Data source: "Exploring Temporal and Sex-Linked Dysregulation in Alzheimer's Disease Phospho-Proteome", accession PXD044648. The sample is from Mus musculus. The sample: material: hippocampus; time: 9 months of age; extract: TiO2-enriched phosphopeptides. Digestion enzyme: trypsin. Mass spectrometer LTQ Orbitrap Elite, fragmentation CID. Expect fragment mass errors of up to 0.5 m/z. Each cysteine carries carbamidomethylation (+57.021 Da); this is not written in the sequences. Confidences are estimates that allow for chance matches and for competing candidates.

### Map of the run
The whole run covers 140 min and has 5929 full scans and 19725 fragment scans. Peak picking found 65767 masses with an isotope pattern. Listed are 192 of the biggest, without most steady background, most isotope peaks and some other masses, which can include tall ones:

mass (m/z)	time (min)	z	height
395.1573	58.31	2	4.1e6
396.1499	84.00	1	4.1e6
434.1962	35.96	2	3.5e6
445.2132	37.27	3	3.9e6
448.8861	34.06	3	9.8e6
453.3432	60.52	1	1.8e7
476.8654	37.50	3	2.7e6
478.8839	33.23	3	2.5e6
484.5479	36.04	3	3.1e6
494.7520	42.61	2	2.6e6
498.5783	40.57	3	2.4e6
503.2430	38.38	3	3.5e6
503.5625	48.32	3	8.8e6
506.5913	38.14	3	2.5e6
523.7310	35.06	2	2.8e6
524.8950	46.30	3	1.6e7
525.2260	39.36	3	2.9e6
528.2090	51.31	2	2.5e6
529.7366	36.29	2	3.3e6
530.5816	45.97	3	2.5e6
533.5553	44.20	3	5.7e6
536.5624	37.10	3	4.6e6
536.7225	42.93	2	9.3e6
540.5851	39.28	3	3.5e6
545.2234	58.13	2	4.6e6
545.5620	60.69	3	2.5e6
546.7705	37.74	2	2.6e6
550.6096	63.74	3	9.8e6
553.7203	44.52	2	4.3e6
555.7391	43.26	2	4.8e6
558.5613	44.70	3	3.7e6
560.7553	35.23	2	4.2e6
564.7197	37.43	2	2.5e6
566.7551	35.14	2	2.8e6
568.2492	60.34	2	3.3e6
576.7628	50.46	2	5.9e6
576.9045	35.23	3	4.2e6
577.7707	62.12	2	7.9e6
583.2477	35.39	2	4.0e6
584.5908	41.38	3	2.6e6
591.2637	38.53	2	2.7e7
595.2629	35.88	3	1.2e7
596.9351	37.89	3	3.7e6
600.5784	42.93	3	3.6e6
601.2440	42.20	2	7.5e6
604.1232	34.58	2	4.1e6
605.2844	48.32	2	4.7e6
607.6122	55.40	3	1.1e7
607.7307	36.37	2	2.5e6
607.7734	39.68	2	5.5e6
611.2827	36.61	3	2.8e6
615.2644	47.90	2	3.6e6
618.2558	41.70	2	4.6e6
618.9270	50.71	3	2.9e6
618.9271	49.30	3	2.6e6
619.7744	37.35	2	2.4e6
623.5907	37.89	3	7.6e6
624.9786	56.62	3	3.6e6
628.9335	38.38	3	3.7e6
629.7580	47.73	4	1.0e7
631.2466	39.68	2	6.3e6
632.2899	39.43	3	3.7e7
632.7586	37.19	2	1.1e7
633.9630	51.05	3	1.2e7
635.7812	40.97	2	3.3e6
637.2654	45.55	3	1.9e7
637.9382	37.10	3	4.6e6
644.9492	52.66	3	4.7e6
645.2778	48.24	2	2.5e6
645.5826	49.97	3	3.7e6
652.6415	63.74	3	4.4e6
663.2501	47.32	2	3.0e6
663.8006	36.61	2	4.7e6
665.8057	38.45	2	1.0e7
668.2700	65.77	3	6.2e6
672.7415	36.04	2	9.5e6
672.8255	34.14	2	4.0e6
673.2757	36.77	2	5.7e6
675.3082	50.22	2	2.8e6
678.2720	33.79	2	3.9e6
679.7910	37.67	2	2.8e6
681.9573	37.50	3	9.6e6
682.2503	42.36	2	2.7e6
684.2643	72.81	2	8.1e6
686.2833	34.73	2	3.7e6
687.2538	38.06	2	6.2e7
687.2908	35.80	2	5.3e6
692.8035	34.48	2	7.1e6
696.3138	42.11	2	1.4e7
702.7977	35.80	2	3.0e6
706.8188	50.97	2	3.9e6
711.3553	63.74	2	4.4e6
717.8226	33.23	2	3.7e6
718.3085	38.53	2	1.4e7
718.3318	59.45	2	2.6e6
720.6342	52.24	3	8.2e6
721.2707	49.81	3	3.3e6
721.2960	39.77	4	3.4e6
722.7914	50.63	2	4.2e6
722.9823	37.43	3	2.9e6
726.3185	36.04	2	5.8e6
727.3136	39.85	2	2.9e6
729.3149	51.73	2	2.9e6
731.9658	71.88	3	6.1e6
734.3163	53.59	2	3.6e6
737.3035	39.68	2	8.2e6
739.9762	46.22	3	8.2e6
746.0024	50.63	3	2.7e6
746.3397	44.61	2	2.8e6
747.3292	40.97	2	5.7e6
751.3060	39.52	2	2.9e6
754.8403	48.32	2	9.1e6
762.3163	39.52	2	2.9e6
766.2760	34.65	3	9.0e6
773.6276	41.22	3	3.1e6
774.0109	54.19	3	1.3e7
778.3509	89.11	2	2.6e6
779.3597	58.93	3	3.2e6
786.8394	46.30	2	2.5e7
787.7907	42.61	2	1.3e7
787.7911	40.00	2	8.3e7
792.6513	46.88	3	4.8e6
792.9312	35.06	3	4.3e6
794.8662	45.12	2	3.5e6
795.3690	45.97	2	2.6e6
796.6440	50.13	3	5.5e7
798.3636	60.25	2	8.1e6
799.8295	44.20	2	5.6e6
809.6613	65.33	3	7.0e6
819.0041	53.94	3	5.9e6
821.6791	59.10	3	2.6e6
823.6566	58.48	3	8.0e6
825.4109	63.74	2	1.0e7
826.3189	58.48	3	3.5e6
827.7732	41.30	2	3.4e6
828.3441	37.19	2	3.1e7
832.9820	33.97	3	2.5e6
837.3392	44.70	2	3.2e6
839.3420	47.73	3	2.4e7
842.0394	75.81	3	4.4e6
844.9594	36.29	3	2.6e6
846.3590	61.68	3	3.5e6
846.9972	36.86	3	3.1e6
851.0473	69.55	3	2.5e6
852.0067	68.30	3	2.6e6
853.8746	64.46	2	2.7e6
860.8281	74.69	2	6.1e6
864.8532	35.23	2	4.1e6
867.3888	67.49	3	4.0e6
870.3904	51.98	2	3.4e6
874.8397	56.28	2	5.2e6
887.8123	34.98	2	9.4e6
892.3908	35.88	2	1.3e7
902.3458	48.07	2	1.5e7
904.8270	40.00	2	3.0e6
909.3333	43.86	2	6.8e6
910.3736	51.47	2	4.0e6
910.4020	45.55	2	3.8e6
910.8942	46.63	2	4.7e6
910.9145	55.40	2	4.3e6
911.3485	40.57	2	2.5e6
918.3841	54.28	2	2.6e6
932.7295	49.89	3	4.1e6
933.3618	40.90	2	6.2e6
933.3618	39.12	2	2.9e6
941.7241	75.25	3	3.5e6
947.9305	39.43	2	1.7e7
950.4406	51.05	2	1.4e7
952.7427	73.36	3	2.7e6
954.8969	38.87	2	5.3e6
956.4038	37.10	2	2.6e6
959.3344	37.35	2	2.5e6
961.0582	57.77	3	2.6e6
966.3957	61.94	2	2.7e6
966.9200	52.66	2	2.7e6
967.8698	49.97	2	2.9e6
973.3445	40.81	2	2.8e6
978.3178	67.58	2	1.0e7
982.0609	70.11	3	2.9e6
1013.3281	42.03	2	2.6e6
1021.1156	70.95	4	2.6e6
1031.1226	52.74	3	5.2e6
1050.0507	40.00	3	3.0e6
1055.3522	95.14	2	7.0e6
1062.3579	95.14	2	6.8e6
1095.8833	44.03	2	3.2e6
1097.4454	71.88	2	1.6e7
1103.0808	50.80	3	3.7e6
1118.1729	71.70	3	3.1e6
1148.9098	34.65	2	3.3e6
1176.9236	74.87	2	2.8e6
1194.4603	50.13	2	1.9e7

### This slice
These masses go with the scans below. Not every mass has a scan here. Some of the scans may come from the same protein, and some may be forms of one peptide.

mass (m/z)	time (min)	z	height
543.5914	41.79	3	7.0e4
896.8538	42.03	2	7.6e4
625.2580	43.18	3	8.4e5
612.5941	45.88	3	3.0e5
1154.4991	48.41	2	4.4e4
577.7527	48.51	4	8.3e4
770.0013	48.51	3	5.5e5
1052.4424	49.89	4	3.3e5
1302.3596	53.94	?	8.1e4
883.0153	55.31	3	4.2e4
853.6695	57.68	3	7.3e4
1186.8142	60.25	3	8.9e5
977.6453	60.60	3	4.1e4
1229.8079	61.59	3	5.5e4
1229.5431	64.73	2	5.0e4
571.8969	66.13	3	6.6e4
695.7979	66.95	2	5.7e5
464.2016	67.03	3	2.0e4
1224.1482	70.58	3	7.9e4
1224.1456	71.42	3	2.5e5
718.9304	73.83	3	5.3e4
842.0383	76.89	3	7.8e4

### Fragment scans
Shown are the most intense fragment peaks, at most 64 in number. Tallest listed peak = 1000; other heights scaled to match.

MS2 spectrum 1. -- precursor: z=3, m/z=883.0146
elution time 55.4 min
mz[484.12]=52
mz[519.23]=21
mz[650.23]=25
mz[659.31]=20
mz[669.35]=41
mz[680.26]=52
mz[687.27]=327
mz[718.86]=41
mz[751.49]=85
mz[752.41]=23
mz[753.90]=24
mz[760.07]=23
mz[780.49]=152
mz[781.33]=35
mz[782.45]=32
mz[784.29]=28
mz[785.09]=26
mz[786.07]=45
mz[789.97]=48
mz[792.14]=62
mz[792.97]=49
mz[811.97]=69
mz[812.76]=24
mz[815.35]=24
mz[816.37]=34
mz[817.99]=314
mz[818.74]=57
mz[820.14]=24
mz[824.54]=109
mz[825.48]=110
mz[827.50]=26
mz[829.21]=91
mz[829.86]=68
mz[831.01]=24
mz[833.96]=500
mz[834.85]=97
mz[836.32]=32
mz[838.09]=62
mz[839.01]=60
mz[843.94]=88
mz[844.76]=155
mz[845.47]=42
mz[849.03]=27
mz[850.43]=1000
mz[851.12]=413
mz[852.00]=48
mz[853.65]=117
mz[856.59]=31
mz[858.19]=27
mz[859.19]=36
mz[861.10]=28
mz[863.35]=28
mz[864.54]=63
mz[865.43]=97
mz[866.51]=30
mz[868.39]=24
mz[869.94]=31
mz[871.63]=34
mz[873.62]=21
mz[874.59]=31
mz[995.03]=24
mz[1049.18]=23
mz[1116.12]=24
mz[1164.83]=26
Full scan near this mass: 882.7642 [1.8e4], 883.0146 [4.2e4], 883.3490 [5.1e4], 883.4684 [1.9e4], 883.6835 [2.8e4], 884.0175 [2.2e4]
Candidate: S[Phospho]LDGEFSRPASVS[Phospho]ENHDAGPDGDK
Match confidence: 40%
Competing matches: S[Phospho]LDGEFSRPAS[Phospho]VSENHDAGPDGDK (prob. 35%)
Localization is not certain.
Fragment ions under the best match:
484.12 b5-H3PO4
659.31 y7
687.27 b18³⁺
751.49 y21³⁺
816.37 b7
820.14 b15-H3PO4²⁺
850.43 p-H3PO4³⁺
1116.12 b21-H3PO4²⁺

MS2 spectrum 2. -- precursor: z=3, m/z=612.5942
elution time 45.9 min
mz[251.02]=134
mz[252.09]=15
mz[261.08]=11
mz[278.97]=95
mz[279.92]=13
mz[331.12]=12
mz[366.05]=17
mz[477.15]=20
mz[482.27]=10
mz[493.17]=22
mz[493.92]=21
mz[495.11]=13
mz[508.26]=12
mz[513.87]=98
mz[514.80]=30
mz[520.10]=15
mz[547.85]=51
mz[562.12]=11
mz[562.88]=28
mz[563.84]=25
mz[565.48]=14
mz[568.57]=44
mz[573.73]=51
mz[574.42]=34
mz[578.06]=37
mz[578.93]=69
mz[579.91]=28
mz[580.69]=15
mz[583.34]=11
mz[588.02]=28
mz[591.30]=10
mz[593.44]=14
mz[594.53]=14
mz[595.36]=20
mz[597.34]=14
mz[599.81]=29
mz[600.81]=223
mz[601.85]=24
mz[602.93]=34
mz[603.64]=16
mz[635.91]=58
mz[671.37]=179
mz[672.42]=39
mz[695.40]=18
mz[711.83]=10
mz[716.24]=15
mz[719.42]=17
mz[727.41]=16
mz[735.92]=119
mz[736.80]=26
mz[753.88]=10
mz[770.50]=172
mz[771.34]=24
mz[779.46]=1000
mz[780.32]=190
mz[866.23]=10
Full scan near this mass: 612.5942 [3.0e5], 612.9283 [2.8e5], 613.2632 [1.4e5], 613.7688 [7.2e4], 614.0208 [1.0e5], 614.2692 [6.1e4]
Candidate: DYSEADGLSERTT[Phospho]PSK
Match confidence: 60%
Competing matches: DYSEADGLS[Phospho]ERTTPSK (prob. 15%); DYSEADGLSERT[Phospho]TPSK (prob. 15%); DYSEADGLSERTTPS[Phospho]K (prob. 10%)
Localization is not certain.
Fragment ions under the best match:
251.02 a2
278.97 b2
477.15 b4-H2O
493.17 y8²⁺
635.91 y11²⁺
671.37 y6-H3PO4 or y12²⁺
735.92 y13²⁺
770.50 y14-H2O²⁺
779.46 y14²⁺

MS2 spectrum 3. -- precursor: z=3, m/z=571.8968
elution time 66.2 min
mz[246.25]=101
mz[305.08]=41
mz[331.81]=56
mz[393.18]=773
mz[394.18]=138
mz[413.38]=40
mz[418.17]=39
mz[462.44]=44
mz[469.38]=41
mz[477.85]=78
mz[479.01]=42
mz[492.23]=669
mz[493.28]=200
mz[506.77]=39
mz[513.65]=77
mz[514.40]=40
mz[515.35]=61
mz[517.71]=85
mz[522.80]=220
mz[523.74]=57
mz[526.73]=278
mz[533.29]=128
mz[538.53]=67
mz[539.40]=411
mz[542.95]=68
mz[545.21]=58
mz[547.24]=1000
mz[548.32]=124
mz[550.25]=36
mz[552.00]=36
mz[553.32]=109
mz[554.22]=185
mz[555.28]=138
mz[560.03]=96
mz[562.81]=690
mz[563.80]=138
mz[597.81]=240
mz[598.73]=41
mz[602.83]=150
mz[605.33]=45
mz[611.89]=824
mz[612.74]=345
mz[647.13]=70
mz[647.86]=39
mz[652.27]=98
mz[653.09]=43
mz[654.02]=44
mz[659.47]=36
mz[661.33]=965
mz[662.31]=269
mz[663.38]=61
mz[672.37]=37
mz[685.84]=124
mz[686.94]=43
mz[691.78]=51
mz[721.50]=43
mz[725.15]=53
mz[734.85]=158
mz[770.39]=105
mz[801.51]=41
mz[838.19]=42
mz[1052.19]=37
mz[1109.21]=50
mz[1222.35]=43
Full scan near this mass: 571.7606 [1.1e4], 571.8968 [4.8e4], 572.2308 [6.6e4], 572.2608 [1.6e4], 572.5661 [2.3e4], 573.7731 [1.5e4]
Candidate: DKS[Phospho]DSET[Phospho]EGLVFAR
Match confidence: 40%
Competing matches: DKSDS[Phospho]ET[Phospho]EGLVFAR (prob. 35%); DKS[Phospho]DS[Phospho]ETEGLVFAR (prob. 25%)
Localization is not certain.
Fragment ions under the best match:
246.25 y2
331.81 y6²⁺
393.18 y3
394.18 y3 iso1
413.38 b7-H3PO4²⁺
492.23 y4
493.28 y4 iso1
517.71 b8-H2O²⁺
526.73 b8²⁺
539.40 p-H3PO4³⁺
562.81 b10-H3PO4²⁺
602.83 b10-H2O²⁺
605.33 y5
611.89 b10²⁺
652.27 y11²⁺ or b11-H2O²⁺
661.33 b11²⁺
662.31 y6
663.38 y6 iso1
685.84 b12-H3PO4²⁺
721.50 b13-H3PO4²⁺
725.15 b6-NH3
734.85 b12²⁺
770.39 b13²⁺
1052.19 b8
1109.21 b9
1222.35 b10

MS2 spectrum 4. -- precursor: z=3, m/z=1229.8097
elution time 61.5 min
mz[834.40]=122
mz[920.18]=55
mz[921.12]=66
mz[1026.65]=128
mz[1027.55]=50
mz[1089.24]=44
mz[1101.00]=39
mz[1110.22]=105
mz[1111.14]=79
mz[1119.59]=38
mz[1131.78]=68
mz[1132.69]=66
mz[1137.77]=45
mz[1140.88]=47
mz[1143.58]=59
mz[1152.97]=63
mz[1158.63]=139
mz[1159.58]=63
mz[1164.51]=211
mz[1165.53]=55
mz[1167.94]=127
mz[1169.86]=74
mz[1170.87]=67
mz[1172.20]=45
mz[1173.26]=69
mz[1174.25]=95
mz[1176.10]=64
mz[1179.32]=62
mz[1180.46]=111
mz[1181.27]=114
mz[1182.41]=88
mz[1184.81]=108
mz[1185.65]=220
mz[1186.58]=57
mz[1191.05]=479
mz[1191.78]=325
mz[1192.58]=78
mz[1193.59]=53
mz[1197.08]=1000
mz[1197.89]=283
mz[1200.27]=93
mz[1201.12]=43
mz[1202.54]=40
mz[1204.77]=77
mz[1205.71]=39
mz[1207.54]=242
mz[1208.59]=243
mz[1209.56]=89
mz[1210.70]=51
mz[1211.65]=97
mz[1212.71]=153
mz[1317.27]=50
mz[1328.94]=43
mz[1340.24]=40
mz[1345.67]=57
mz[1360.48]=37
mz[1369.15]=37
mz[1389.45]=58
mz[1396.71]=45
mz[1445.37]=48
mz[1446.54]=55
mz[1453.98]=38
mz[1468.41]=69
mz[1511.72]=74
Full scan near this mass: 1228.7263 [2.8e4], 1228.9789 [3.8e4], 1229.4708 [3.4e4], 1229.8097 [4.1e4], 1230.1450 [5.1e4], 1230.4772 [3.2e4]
Candidate: GPSS[Phospho]QEDESGGLEDS[Phospho]PDRGACSTPEM[Oxidation]PQFESVK at M+1
Match confidence: 35%
Competing matches: GPS[Phospho]SQEDESGGLEDS[Phospho]PDRGACSTPEM[Oxidation]PQFESVK at M+1 (prob. 30%); GPSSQEDES[Phospho]GGLEDS[Phospho]PDRGACSTPEM[Oxidation]PQFESVK at M+1 (prob. 5%)
Localization is not certain.
Fragment ions under the best match:
834.40 y7
1026.65 y18²⁺
1110.22 y9 or y19²⁺
1140.88 b22-H3PO4²⁺
1167.94 y20²⁺
1181.27 b22-NH3²⁺ or b22-H2O²⁺
1191.05 b23-H3PO4²⁺
1197.08 p-H3PO4³⁺
1207.54 y10
1345.67 y24²⁺
1468.41 b14

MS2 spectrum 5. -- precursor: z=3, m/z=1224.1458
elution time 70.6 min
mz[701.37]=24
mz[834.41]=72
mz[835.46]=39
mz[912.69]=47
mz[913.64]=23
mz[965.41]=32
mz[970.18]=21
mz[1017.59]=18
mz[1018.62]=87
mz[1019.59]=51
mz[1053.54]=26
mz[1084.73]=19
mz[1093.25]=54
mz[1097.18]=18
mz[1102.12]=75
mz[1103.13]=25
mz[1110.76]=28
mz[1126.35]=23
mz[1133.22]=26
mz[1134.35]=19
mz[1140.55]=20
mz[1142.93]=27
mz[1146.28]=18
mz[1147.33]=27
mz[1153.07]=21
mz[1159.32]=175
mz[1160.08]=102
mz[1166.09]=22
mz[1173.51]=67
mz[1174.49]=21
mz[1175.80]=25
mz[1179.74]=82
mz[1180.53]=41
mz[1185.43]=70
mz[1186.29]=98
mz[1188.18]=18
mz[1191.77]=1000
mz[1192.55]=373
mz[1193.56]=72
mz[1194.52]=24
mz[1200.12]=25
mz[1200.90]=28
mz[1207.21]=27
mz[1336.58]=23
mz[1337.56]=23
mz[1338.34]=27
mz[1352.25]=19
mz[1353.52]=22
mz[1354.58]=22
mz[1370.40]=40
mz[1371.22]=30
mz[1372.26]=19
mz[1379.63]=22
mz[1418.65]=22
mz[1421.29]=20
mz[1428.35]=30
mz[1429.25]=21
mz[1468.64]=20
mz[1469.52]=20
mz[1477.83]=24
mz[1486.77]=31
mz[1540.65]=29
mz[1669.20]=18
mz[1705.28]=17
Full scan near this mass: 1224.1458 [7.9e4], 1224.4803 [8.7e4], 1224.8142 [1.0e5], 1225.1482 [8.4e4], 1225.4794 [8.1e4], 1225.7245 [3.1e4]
Candidate: GPSSQEDES[Phospho]GGLEDS[Phospho]PDRGACSTPEMPQFESVK
Match confidence: 60%
Competing matches: GPS[Phospho]SQEDESGGLEDS[Phospho]PDRGACSTPEMPQFESVK (prob. 20%); GPSS[Phospho]QEDESGGLEDS[Phospho]PDRGACSTPEMPQFESVK (prob. 15%)
Localization is not certain.
Fragment ions under the best match:
701.37 b7
912.69 y16²⁺
965.41 y8
970.18 y17²⁺
1018.62 y18²⁺
1102.12 y19²⁺
1126.35 b12-H3PO4
1159.32 y20²⁺
1173.51 y10-H2O
1191.77 p-H3PO4³⁺
1379.63 y12
1418.65 b27-H3PO4²⁺
1421.29 y25²⁺
1468.64 b14
1469.52 b14 iso1

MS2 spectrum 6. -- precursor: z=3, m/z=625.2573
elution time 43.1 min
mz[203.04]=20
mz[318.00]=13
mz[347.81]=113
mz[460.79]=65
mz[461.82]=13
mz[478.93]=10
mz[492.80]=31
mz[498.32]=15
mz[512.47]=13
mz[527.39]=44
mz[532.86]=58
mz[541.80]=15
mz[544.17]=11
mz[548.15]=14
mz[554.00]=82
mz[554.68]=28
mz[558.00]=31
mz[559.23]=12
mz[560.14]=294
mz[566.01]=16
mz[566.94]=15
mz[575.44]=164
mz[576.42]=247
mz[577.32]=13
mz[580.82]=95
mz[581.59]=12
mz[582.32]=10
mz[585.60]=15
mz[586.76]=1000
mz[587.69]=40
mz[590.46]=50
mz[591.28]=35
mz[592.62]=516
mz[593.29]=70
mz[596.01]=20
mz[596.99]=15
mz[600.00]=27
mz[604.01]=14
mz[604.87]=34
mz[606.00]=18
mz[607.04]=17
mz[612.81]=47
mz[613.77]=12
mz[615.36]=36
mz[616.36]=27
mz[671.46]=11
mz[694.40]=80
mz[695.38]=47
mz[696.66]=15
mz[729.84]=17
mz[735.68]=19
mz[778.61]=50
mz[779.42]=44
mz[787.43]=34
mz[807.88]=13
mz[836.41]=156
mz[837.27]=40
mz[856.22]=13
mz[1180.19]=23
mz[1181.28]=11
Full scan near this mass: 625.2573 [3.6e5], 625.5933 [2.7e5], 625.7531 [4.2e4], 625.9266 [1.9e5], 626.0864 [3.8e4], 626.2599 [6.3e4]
Candidate: SDDS[Phospho]KSSS[Phospho]PEPVTHLK
Match confidence: 65%
Competing matches: SDDS[Phospho]KSS[Phospho]SPEPVTHLK (prob. 10%); SDDSKS[Phospho]SS[Phospho]PEPVTHLK (prob. 10%); SDDS[Phospho]KS[Phospho]SSPEPVTHLK (prob. 5%)
Localization is not certain.
Fragment ions under the best match:
203.04 b2
347.81 y6²⁺
460.79 y8²⁺
558.00 y14³⁺
592.62 p-H3PO4³⁺
694.40 y6
836.41 y14²⁺
856.22 b8-H3PO4
1180.19 b10
1181.28 b10 iso1

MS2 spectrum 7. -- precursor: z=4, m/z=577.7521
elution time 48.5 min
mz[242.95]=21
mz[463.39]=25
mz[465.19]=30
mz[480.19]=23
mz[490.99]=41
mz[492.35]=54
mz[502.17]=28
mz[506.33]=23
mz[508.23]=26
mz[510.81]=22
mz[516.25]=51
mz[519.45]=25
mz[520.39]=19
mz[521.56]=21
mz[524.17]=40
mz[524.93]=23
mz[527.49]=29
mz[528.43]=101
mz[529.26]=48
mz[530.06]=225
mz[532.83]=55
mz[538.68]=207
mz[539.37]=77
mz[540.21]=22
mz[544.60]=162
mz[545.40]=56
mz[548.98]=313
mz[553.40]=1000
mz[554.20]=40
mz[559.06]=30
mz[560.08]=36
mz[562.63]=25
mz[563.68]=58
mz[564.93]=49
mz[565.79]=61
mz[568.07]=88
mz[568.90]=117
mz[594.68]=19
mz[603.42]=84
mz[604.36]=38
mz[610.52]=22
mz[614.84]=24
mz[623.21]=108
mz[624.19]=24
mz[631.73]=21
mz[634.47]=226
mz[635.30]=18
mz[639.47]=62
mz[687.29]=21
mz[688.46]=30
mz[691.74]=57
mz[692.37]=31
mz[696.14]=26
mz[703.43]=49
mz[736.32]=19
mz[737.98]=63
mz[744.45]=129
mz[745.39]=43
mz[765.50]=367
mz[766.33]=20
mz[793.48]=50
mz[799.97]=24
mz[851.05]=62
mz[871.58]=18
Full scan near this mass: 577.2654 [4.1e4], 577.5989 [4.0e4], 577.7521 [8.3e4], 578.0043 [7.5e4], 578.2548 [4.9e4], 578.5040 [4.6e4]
Candidate: HLTQQDTRPAEQS[Phospho]LDMDDK
Match confidence: 95%
Fragment ions:
480.19 b4
508.23 y4
530.06 b14-H3PO4³⁺ or b9-H2O²⁺
553.40 p-H3PO4⁴⁺
623.21 y5
624.19 y5 iso1
736.32 y6
737.98 b13-H3PO4²⁺
744.45 y13-H3PO4²⁺
793.48 y13²⁺

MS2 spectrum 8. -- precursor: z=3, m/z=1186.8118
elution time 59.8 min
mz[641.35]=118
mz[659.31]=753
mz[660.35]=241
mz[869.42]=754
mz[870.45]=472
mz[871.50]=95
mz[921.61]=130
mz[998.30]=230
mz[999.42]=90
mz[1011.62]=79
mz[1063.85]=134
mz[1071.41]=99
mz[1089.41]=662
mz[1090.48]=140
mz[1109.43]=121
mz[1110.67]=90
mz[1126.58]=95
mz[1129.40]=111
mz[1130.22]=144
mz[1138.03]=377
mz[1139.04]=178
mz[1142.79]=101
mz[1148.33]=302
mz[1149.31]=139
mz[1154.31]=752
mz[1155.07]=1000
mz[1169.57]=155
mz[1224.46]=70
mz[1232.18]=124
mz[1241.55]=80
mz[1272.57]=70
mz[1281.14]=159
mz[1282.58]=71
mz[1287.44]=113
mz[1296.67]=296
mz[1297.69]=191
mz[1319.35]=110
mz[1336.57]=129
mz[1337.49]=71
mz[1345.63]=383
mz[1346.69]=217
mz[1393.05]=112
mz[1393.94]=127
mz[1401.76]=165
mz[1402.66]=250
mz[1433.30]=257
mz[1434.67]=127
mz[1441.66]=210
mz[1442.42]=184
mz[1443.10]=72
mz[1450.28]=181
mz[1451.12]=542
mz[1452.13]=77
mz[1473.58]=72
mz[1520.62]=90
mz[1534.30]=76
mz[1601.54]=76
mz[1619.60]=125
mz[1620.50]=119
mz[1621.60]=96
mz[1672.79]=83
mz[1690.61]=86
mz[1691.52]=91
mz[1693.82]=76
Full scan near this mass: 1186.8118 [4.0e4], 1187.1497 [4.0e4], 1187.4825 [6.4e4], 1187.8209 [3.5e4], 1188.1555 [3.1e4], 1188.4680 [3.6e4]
Candidate: SQSELDDQHDYDSVAS[Phospho]DEDTDQEPLPSAGATR
Match confidence: 70%
Competing matches: SQSELDDQHDYDSVASDEDT[Phospho]DQEPLPSAGATR (prob. 15%)
Localization is not certain.
Fragment ions under the best match:
659.31 y7
660.35 y7 iso1
869.42 y9
870.45 y9 iso1
998.30 y10
999.42 y10 iso1
1063.85 y20²⁺
1126.58 y11
1154.31 p-H3PO4³⁺
1155.07 b10
1224.46 y12-NH3
1232.18 b22-H3PO4²⁺
1241.55 y12
1281.14 b22²⁺
1296.67 b23-H3PO4²⁺
1336.57 b23-H2O²⁺
1345.63 b23²⁺
1393.05 y25²⁺
1393.94 b24²⁺
1401.76 b25-H3PO4²⁺
1433.30 b12
1520.62 b13
1601.54 b14-H2O
1619.60 b14
1620.50 b14 iso1
1690.61 b15
1691.52 b15 iso1

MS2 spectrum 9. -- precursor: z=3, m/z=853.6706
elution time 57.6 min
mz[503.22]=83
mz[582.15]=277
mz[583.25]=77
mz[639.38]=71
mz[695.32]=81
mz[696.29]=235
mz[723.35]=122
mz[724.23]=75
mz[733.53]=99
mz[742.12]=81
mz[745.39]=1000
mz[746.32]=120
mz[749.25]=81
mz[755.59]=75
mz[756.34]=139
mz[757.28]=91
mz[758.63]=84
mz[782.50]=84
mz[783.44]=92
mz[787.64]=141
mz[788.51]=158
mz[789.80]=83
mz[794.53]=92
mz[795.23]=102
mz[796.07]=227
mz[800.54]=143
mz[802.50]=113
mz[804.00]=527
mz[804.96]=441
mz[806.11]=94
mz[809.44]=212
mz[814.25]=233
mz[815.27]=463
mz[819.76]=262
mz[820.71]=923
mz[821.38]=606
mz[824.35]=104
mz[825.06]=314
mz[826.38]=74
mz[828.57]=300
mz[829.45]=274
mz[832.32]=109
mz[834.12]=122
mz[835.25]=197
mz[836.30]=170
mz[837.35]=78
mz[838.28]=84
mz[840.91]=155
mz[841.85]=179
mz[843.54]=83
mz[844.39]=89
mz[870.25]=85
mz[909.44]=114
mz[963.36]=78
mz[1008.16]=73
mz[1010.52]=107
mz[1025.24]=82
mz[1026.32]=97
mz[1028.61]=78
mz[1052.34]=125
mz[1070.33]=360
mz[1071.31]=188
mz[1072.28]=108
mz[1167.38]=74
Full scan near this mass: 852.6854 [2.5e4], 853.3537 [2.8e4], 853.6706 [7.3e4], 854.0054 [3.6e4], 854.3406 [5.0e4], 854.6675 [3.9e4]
Candidate: SRS[Phospho]ESDLSQPES[Phospho]DEEGYALSGR
Match confidence: 40%
Competing matches: SRSES[Phospho]DLSQPES[Phospho]DEEGYALSGR (prob. 15%); S[Phospho]RSESDLSQPES[Phospho]DEEGYALSGR (prob. 15%); SRS[Phospho]ESDLSQPESDEEGYALS[Phospho]GR (prob. 15%)
Localization is not certain.
Fragment ions under the best match:
503.22 y5
723.35 y7
742.12 b6
745.39 y13²⁺
789.80 b13²⁺
804.00 y15-H3PO4²⁺
809.44 y14²⁺
820.71 p-H3PO4³⁺
825.06 y21³⁺
838.28 b7-NH3
909.44 y16²⁺
963.36 y9-H2O
1010.52 y18²⁺
1052.34 b9-H2O
1070.33 b9
1071.31 b9 iso1
1167.38 b10

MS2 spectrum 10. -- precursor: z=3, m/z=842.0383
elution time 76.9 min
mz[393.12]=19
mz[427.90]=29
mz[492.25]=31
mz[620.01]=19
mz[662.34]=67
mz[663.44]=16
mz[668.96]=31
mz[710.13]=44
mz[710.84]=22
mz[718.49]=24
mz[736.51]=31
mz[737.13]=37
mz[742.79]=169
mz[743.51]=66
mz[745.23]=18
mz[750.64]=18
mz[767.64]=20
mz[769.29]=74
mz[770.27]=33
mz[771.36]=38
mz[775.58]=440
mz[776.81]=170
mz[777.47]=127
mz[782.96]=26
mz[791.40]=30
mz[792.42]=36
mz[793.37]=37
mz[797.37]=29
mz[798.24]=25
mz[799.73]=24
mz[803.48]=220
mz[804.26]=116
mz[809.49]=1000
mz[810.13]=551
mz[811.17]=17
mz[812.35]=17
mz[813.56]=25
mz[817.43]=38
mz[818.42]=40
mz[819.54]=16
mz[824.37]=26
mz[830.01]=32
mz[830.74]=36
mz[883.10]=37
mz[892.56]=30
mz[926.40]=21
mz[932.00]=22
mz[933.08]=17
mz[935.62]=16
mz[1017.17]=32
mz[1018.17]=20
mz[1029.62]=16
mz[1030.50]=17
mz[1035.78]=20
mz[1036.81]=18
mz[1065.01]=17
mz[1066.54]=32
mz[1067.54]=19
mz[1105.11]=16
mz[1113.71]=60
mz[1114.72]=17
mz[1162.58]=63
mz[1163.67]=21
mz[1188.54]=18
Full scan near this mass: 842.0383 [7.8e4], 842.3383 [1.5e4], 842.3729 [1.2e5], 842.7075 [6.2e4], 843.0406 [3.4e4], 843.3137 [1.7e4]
Candidate: SLPELDRDKS[Phospho]DS[Phospho]ETEGLVFAR
Match confidence: 60%
Competing matches: SLPELDRDKS[Phospho]DSET[Phospho]EGLVFAR (prob. 35%)
Localization is not certain.
Fragment ions under the best match:
492.25 y4
668.96 b11²⁺
775.58 y19³⁺
791.40 y7
793.37 b7-H2O
799.73 y13²⁺
809.49 p-H3PO4³⁺
818.42 b14-H3PO4²⁺
883.10 b15-H3PO4²⁺
892.56 y8
932.00 b15²⁺
1066.54 b18²⁺
1162.58 y19²⁺
1188.54 y10

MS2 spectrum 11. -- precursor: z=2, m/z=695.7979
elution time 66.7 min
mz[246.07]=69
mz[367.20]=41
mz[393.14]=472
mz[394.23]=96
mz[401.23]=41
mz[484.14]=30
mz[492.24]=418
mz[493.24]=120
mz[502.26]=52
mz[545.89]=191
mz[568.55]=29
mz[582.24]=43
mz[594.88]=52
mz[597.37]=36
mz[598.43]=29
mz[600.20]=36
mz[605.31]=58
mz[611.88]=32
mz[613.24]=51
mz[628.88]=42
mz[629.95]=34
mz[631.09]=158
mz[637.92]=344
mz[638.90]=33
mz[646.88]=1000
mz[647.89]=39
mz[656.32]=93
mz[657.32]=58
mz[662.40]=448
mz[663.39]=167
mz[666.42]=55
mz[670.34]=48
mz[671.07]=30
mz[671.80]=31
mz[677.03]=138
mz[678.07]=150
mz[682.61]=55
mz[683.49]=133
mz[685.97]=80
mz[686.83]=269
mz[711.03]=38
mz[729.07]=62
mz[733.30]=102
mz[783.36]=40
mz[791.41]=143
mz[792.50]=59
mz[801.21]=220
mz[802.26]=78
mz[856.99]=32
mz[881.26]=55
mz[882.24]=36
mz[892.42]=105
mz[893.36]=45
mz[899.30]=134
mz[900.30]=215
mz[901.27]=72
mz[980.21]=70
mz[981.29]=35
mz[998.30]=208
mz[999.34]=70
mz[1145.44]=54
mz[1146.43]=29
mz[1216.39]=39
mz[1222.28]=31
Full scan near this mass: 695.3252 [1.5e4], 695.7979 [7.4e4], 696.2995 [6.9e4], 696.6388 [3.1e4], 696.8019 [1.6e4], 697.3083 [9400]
Candidate: SDS[Phospho]ETEGLVFAR
Match confidence: 95%
Fragment ions:
246.07 y2
393.14 y3
394.23 y3 iso1
401.23 b4-H3PO4
492.24 y4
493.24 y4 iso1
545.89 y10-H3PO4²⁺
582.24 b5-H2O
594.88 y10²⁺
600.20 b5
605.31 y5
631.09 b6-H3PO4
646.88 p-H3PO4²⁺
662.40 y6
663.39 y6 iso1
686.83 p-H2O²⁺
729.07 b6
791.41 y7
792.50 y7 iso1
801.21 b8-H3PO4
802.26 b8-H3PO4 iso1
881.26 b8-H2O
882.24 b8-H2O iso1
892.42 y8
893.36 y8 iso1
899.30 b8
900.30 b9-H3PO4
901.27 b9-H3PO4 iso1
998.30 b9
999.34 b9 iso1
1145.44 b10
1146.43 b10 iso1
1216.39 b11

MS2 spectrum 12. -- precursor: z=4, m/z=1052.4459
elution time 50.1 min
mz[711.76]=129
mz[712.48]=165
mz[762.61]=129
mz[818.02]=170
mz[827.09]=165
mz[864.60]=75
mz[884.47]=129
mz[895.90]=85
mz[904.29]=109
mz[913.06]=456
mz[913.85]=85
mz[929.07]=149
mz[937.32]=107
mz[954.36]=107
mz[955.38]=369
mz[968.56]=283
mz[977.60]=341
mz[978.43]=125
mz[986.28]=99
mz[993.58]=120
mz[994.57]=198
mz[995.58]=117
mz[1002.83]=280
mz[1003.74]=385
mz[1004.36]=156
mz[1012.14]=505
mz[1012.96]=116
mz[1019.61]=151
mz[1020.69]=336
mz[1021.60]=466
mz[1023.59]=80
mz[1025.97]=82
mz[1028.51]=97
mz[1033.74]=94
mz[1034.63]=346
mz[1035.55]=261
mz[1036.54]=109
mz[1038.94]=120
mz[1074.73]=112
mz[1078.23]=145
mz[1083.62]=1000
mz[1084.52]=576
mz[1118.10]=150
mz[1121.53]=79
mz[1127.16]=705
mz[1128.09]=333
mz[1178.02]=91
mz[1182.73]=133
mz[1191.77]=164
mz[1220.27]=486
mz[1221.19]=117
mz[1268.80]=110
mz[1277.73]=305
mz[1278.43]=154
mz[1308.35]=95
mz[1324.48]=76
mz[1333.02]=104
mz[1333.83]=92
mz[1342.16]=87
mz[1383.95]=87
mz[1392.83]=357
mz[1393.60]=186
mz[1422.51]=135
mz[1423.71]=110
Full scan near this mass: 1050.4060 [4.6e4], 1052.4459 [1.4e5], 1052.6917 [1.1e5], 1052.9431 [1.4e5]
Candidate: HQPGQESTQQSDVTEDGESPEDPSGTEGQLS[Phospho]EEEKPEK at M+1
Match confidence: 50%
Competing matches: HQPGQESTQQSDVTEDGESPEDPS[Phospho]GTEGQLSEEEKPEK at M+1 (prob. 25%); HQPGQESTQQSDVTEDGESPEDPSGT[Phospho]EGQLSEEEKPEK at M+1 (prob. 15%)
Localization is not certain.
Fragment ions under the best match:
762.61 b14²⁺
827.09 b15²⁺
884.47 b16²⁺
913.06 b17²⁺ or y16²⁺
977.60 b18²⁺
993.58 b9
1012.14 b19-H2O²⁺
1020.69 b19²⁺
1034.63 y19-H3PO4²⁺
1078.23 y20-H3PO4²⁺
1083.62 y19²⁺
1121.53 b10
1127.16 y20²⁺
1191.77 y21²⁺ or b22²⁺
1220.27 y22²⁺
1277.73 y23²⁺
1324.48 y37-H3PO4³⁺
1342.16 y24²⁺
1392.83 y25²⁺
1422.51 b13

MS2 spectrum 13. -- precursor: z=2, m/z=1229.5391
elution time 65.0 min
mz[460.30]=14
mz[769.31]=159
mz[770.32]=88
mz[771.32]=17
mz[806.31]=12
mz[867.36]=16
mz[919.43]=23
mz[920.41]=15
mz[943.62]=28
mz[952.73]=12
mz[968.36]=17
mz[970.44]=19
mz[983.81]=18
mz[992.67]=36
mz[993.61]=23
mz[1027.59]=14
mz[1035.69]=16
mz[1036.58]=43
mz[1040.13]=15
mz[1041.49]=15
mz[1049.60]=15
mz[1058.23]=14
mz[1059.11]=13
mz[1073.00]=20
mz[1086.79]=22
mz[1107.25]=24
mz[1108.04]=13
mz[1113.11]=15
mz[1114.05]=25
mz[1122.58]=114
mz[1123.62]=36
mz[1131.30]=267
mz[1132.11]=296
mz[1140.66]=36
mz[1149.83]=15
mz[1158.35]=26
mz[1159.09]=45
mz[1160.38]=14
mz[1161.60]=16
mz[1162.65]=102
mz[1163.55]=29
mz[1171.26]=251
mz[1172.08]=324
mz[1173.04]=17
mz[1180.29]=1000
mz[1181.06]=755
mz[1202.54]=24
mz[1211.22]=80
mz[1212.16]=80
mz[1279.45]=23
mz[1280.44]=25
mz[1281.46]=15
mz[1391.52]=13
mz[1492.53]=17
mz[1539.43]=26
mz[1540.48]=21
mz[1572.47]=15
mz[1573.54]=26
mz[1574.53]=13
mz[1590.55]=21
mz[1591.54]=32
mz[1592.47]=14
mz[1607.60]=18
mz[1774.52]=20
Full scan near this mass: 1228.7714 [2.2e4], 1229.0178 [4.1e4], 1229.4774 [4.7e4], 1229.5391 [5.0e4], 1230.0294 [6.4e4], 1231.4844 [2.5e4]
Candidate: DVATSPIS[Phospho]PTENNTT[Phospho]PPDALTR at M+1
Match confidence: 30%
Competing matches: DVATS[Phospho]PISPTENNTT[Phospho]PPDALTR at M+1 (prob. 25%); DVATSPISPT[Phospho]ENNTT[Phospho]PPDALTR at M+1 (prob. 5%); DVATSPIS[Phospho]PTENNT[Phospho]TPPDALTR at M+1 (prob. 5%)
Localization is not certain.
Fragment ions under the best match:
769.31 y7
770.32 y7 iso1
943.62 y17-H3PO4²⁺
992.67 y17²⁺
1073.00 y20-H3PO4²⁺
1086.79 y19²⁺
1162.65 y21-H2O²⁺
1171.26 y21²⁺
1180.29 p-H3PO4²⁺
1279.45 y11
1590.55 b15-H3PO4

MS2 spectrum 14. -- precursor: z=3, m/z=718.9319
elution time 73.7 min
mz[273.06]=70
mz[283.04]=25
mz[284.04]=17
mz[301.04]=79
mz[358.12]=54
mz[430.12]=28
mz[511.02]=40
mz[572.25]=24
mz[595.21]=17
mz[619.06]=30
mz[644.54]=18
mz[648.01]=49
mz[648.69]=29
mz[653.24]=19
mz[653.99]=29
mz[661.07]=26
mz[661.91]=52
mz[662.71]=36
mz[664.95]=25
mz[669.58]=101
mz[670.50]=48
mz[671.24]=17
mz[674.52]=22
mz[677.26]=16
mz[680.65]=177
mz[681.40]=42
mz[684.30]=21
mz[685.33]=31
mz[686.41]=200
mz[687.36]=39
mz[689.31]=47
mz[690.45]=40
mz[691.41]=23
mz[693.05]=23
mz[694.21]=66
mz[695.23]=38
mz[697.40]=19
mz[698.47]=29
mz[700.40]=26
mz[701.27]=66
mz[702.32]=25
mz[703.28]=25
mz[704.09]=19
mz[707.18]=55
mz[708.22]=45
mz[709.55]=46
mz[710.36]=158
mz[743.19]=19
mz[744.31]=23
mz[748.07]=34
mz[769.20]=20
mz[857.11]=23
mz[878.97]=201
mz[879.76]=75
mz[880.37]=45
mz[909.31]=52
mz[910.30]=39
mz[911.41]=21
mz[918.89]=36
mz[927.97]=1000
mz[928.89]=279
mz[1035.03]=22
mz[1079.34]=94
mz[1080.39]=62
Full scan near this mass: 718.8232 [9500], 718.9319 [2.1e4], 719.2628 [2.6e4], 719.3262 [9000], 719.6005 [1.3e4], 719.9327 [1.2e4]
Candidate: NWPSDEMPDFPKS[Phospho]DDS[Phospho]K
Match confidence: 30%
Competing matches: NWPS[Phospho]DEMPDFPKSDDS[Phospho]K (prob. 25%); NWPS[Phospho]DEMPDFPKS[Phospho]DDSK (prob. 20%)
Localization is not certain.
Fragment ions under the best match:
301.04 b2
664.95 y11-H3PO4²⁺
686.41 p-H3PO4³⁺
878.97 y15-H3PO4²⁺
927.97 y15²⁺

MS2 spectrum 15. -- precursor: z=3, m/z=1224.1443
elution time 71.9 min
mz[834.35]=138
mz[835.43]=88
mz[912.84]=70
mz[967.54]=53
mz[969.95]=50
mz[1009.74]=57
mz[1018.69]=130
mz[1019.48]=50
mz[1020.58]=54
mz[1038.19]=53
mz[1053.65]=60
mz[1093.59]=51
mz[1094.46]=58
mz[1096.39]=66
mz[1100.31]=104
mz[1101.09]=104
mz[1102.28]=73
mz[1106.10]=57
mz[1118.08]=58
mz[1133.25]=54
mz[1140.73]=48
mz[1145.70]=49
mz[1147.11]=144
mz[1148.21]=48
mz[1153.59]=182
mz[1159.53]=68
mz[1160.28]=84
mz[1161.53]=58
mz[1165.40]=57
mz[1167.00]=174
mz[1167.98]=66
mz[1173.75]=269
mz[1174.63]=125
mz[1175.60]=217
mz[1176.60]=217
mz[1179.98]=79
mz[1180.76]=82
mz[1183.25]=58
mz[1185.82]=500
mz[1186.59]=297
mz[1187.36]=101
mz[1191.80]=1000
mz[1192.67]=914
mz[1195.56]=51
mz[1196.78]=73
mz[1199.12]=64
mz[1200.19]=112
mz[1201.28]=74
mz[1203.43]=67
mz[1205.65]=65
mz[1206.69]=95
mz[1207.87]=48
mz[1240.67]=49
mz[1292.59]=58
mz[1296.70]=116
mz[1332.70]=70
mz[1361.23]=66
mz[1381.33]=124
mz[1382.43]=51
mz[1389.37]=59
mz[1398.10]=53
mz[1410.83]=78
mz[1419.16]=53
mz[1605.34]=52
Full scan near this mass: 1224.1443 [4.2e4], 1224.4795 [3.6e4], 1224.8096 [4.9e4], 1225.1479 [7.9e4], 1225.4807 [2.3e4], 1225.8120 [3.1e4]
Candidate: GPSS[Phospho]QEDESGGLEDS[Phospho]PDRGACSTPEMPQFESVK
Match confidence: 40%
Competing matches: GPS[Phospho]SQEDESGGLEDS[Phospho]PDRGACSTPEMPQFESVK (prob. 35%); GPSSQEDES[Phospho]GGLEDS[Phospho]PDRGACSTPEMPQFESVK (prob. 5%)
Localization is not certain.
Fragment ions under the best match:
834.35 y7
835.43 y7 iso1
1018.69 y18²⁺
1159.53 y20²⁺
1191.80 p-H3PO4³⁺
1292.59 y11
1381.33 y25²⁺

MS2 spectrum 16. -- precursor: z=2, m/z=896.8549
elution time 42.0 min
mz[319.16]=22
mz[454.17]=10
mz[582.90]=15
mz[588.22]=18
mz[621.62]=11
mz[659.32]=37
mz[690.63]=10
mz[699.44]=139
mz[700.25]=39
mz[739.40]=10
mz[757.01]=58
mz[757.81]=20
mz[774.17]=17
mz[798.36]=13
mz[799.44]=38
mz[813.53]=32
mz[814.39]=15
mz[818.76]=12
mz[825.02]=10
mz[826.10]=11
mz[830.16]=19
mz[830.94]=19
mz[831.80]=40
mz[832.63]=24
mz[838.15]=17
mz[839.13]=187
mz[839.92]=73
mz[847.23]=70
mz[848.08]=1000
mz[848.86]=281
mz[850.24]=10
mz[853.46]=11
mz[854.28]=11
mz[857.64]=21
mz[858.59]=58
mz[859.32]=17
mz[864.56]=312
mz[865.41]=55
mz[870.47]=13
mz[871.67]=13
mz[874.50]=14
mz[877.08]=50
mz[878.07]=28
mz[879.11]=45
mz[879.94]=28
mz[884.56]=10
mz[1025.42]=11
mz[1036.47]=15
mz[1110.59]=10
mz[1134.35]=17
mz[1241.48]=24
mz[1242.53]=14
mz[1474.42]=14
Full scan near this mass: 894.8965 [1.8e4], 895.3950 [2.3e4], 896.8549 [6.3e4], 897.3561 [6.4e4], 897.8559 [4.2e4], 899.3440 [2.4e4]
Candidate: S[Phospho]LDGVSENHDAGPDGDK
Match confidence: 99%
Fragment ions:
319.16 y3
454.17 b5-H3PO4
659.32 y7
699.44 y14²⁺
757.01 y15²⁺
813.53 y16²⁺
848.08 p-H3PO4²⁺
864.56 b8-H2O
1036.47 b10-H3PO4
1241.48 y12
1242.53 y12 iso1

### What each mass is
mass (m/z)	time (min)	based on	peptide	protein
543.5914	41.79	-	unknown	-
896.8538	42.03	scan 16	S[Phospho]LDGVSENHDAGPDGDK	a variant or close relative of Epb41l1
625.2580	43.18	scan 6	SDDS[Phospho]KSSS[Phospho]PEPVTHLK (site uncertain)	Arhgap1
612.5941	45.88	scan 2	DYSEADGLSERTT[Phospho]PSK (site uncertain)	Epb41l1
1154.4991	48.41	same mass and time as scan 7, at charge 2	HLTQQDTRPAEQS[Phospho]LDMDDK	Epb41l1
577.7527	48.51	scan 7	HLTQQDTRPAEQS[Phospho]LDMDDK	Epb41l1
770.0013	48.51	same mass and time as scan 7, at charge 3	HLTQQDTRPAEQS[Phospho]LDMDDK	Epb41l1
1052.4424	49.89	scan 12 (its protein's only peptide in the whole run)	HQPGQESTQQSDVTEDGESPEDPSGTEGQLS[Phospho]EEEKPEK at M+1 (site uncertain)	Bscl2 (rests on one peptide)
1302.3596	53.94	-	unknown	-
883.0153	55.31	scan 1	S[Phospho]LDGEFSRPASVS[Phospho]ENHDAGPDGDK (only a guess)	Epb41l1, if the peptide is right
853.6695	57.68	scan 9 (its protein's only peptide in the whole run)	SRS[Phospho]ESDLSQPES[Phospho]DEEGYALSGR (site uncertain)	Herc1 (rests on one peptide)
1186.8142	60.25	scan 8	SQSELDDQHDYDSVAS[Phospho]DEDTDQEPLPSAGATR (site uncertain)	Git1
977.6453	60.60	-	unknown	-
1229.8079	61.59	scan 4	GPSS[Phospho]QEDESGGLEDS[Phospho]PDRGACSTPEM[Oxidation]PQFESVK at M+1 (only a guess)	Epb41l1, if the peptide is right
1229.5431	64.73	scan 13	DVATSPIS[Phospho]PTENNTT[Phospho]PPDALTR at M+1 (only a guess)	Pak1, if the peptide is right
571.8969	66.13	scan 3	DKS[Phospho]DSET[Phospho]EGLVFAR (site uncertain)	Epb41l1
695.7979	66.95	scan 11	SDS[Phospho]ETEGLVFAR	Epb41l1
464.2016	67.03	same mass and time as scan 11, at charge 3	SDS[Phospho]ETEGLVFAR	Epb41l1
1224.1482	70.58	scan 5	GPSSQEDES[Phospho]GGLEDS[Phospho]PDRGACSTPEMPQFESVK (site uncertain)	Epb41l1
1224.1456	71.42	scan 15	GPSS[Phospho]QEDESGGLEDS[Phospho]PDRGACSTPEMPQFESVK (only a guess)	Epb41l1, if the peptide is right
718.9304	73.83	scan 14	NWPSDEMPDFPKS[Phospho]DDS[Phospho]K (only a guess)	Arhgap1, if the peptide is right
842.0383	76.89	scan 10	SLPELDRDKS[Phospho]DS[Phospho]ETEGLVFAR (site uncertain)	Epb41l1

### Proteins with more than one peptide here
- Scans 2, 3, 5, 7, 10, 11 and 16: 7 peptides of Erythrocyte membrane protein band 4.1 like 1 (Epb41l1, E9PV14) or of its close relatives. Scans 1, 4 and 15 may belong here too.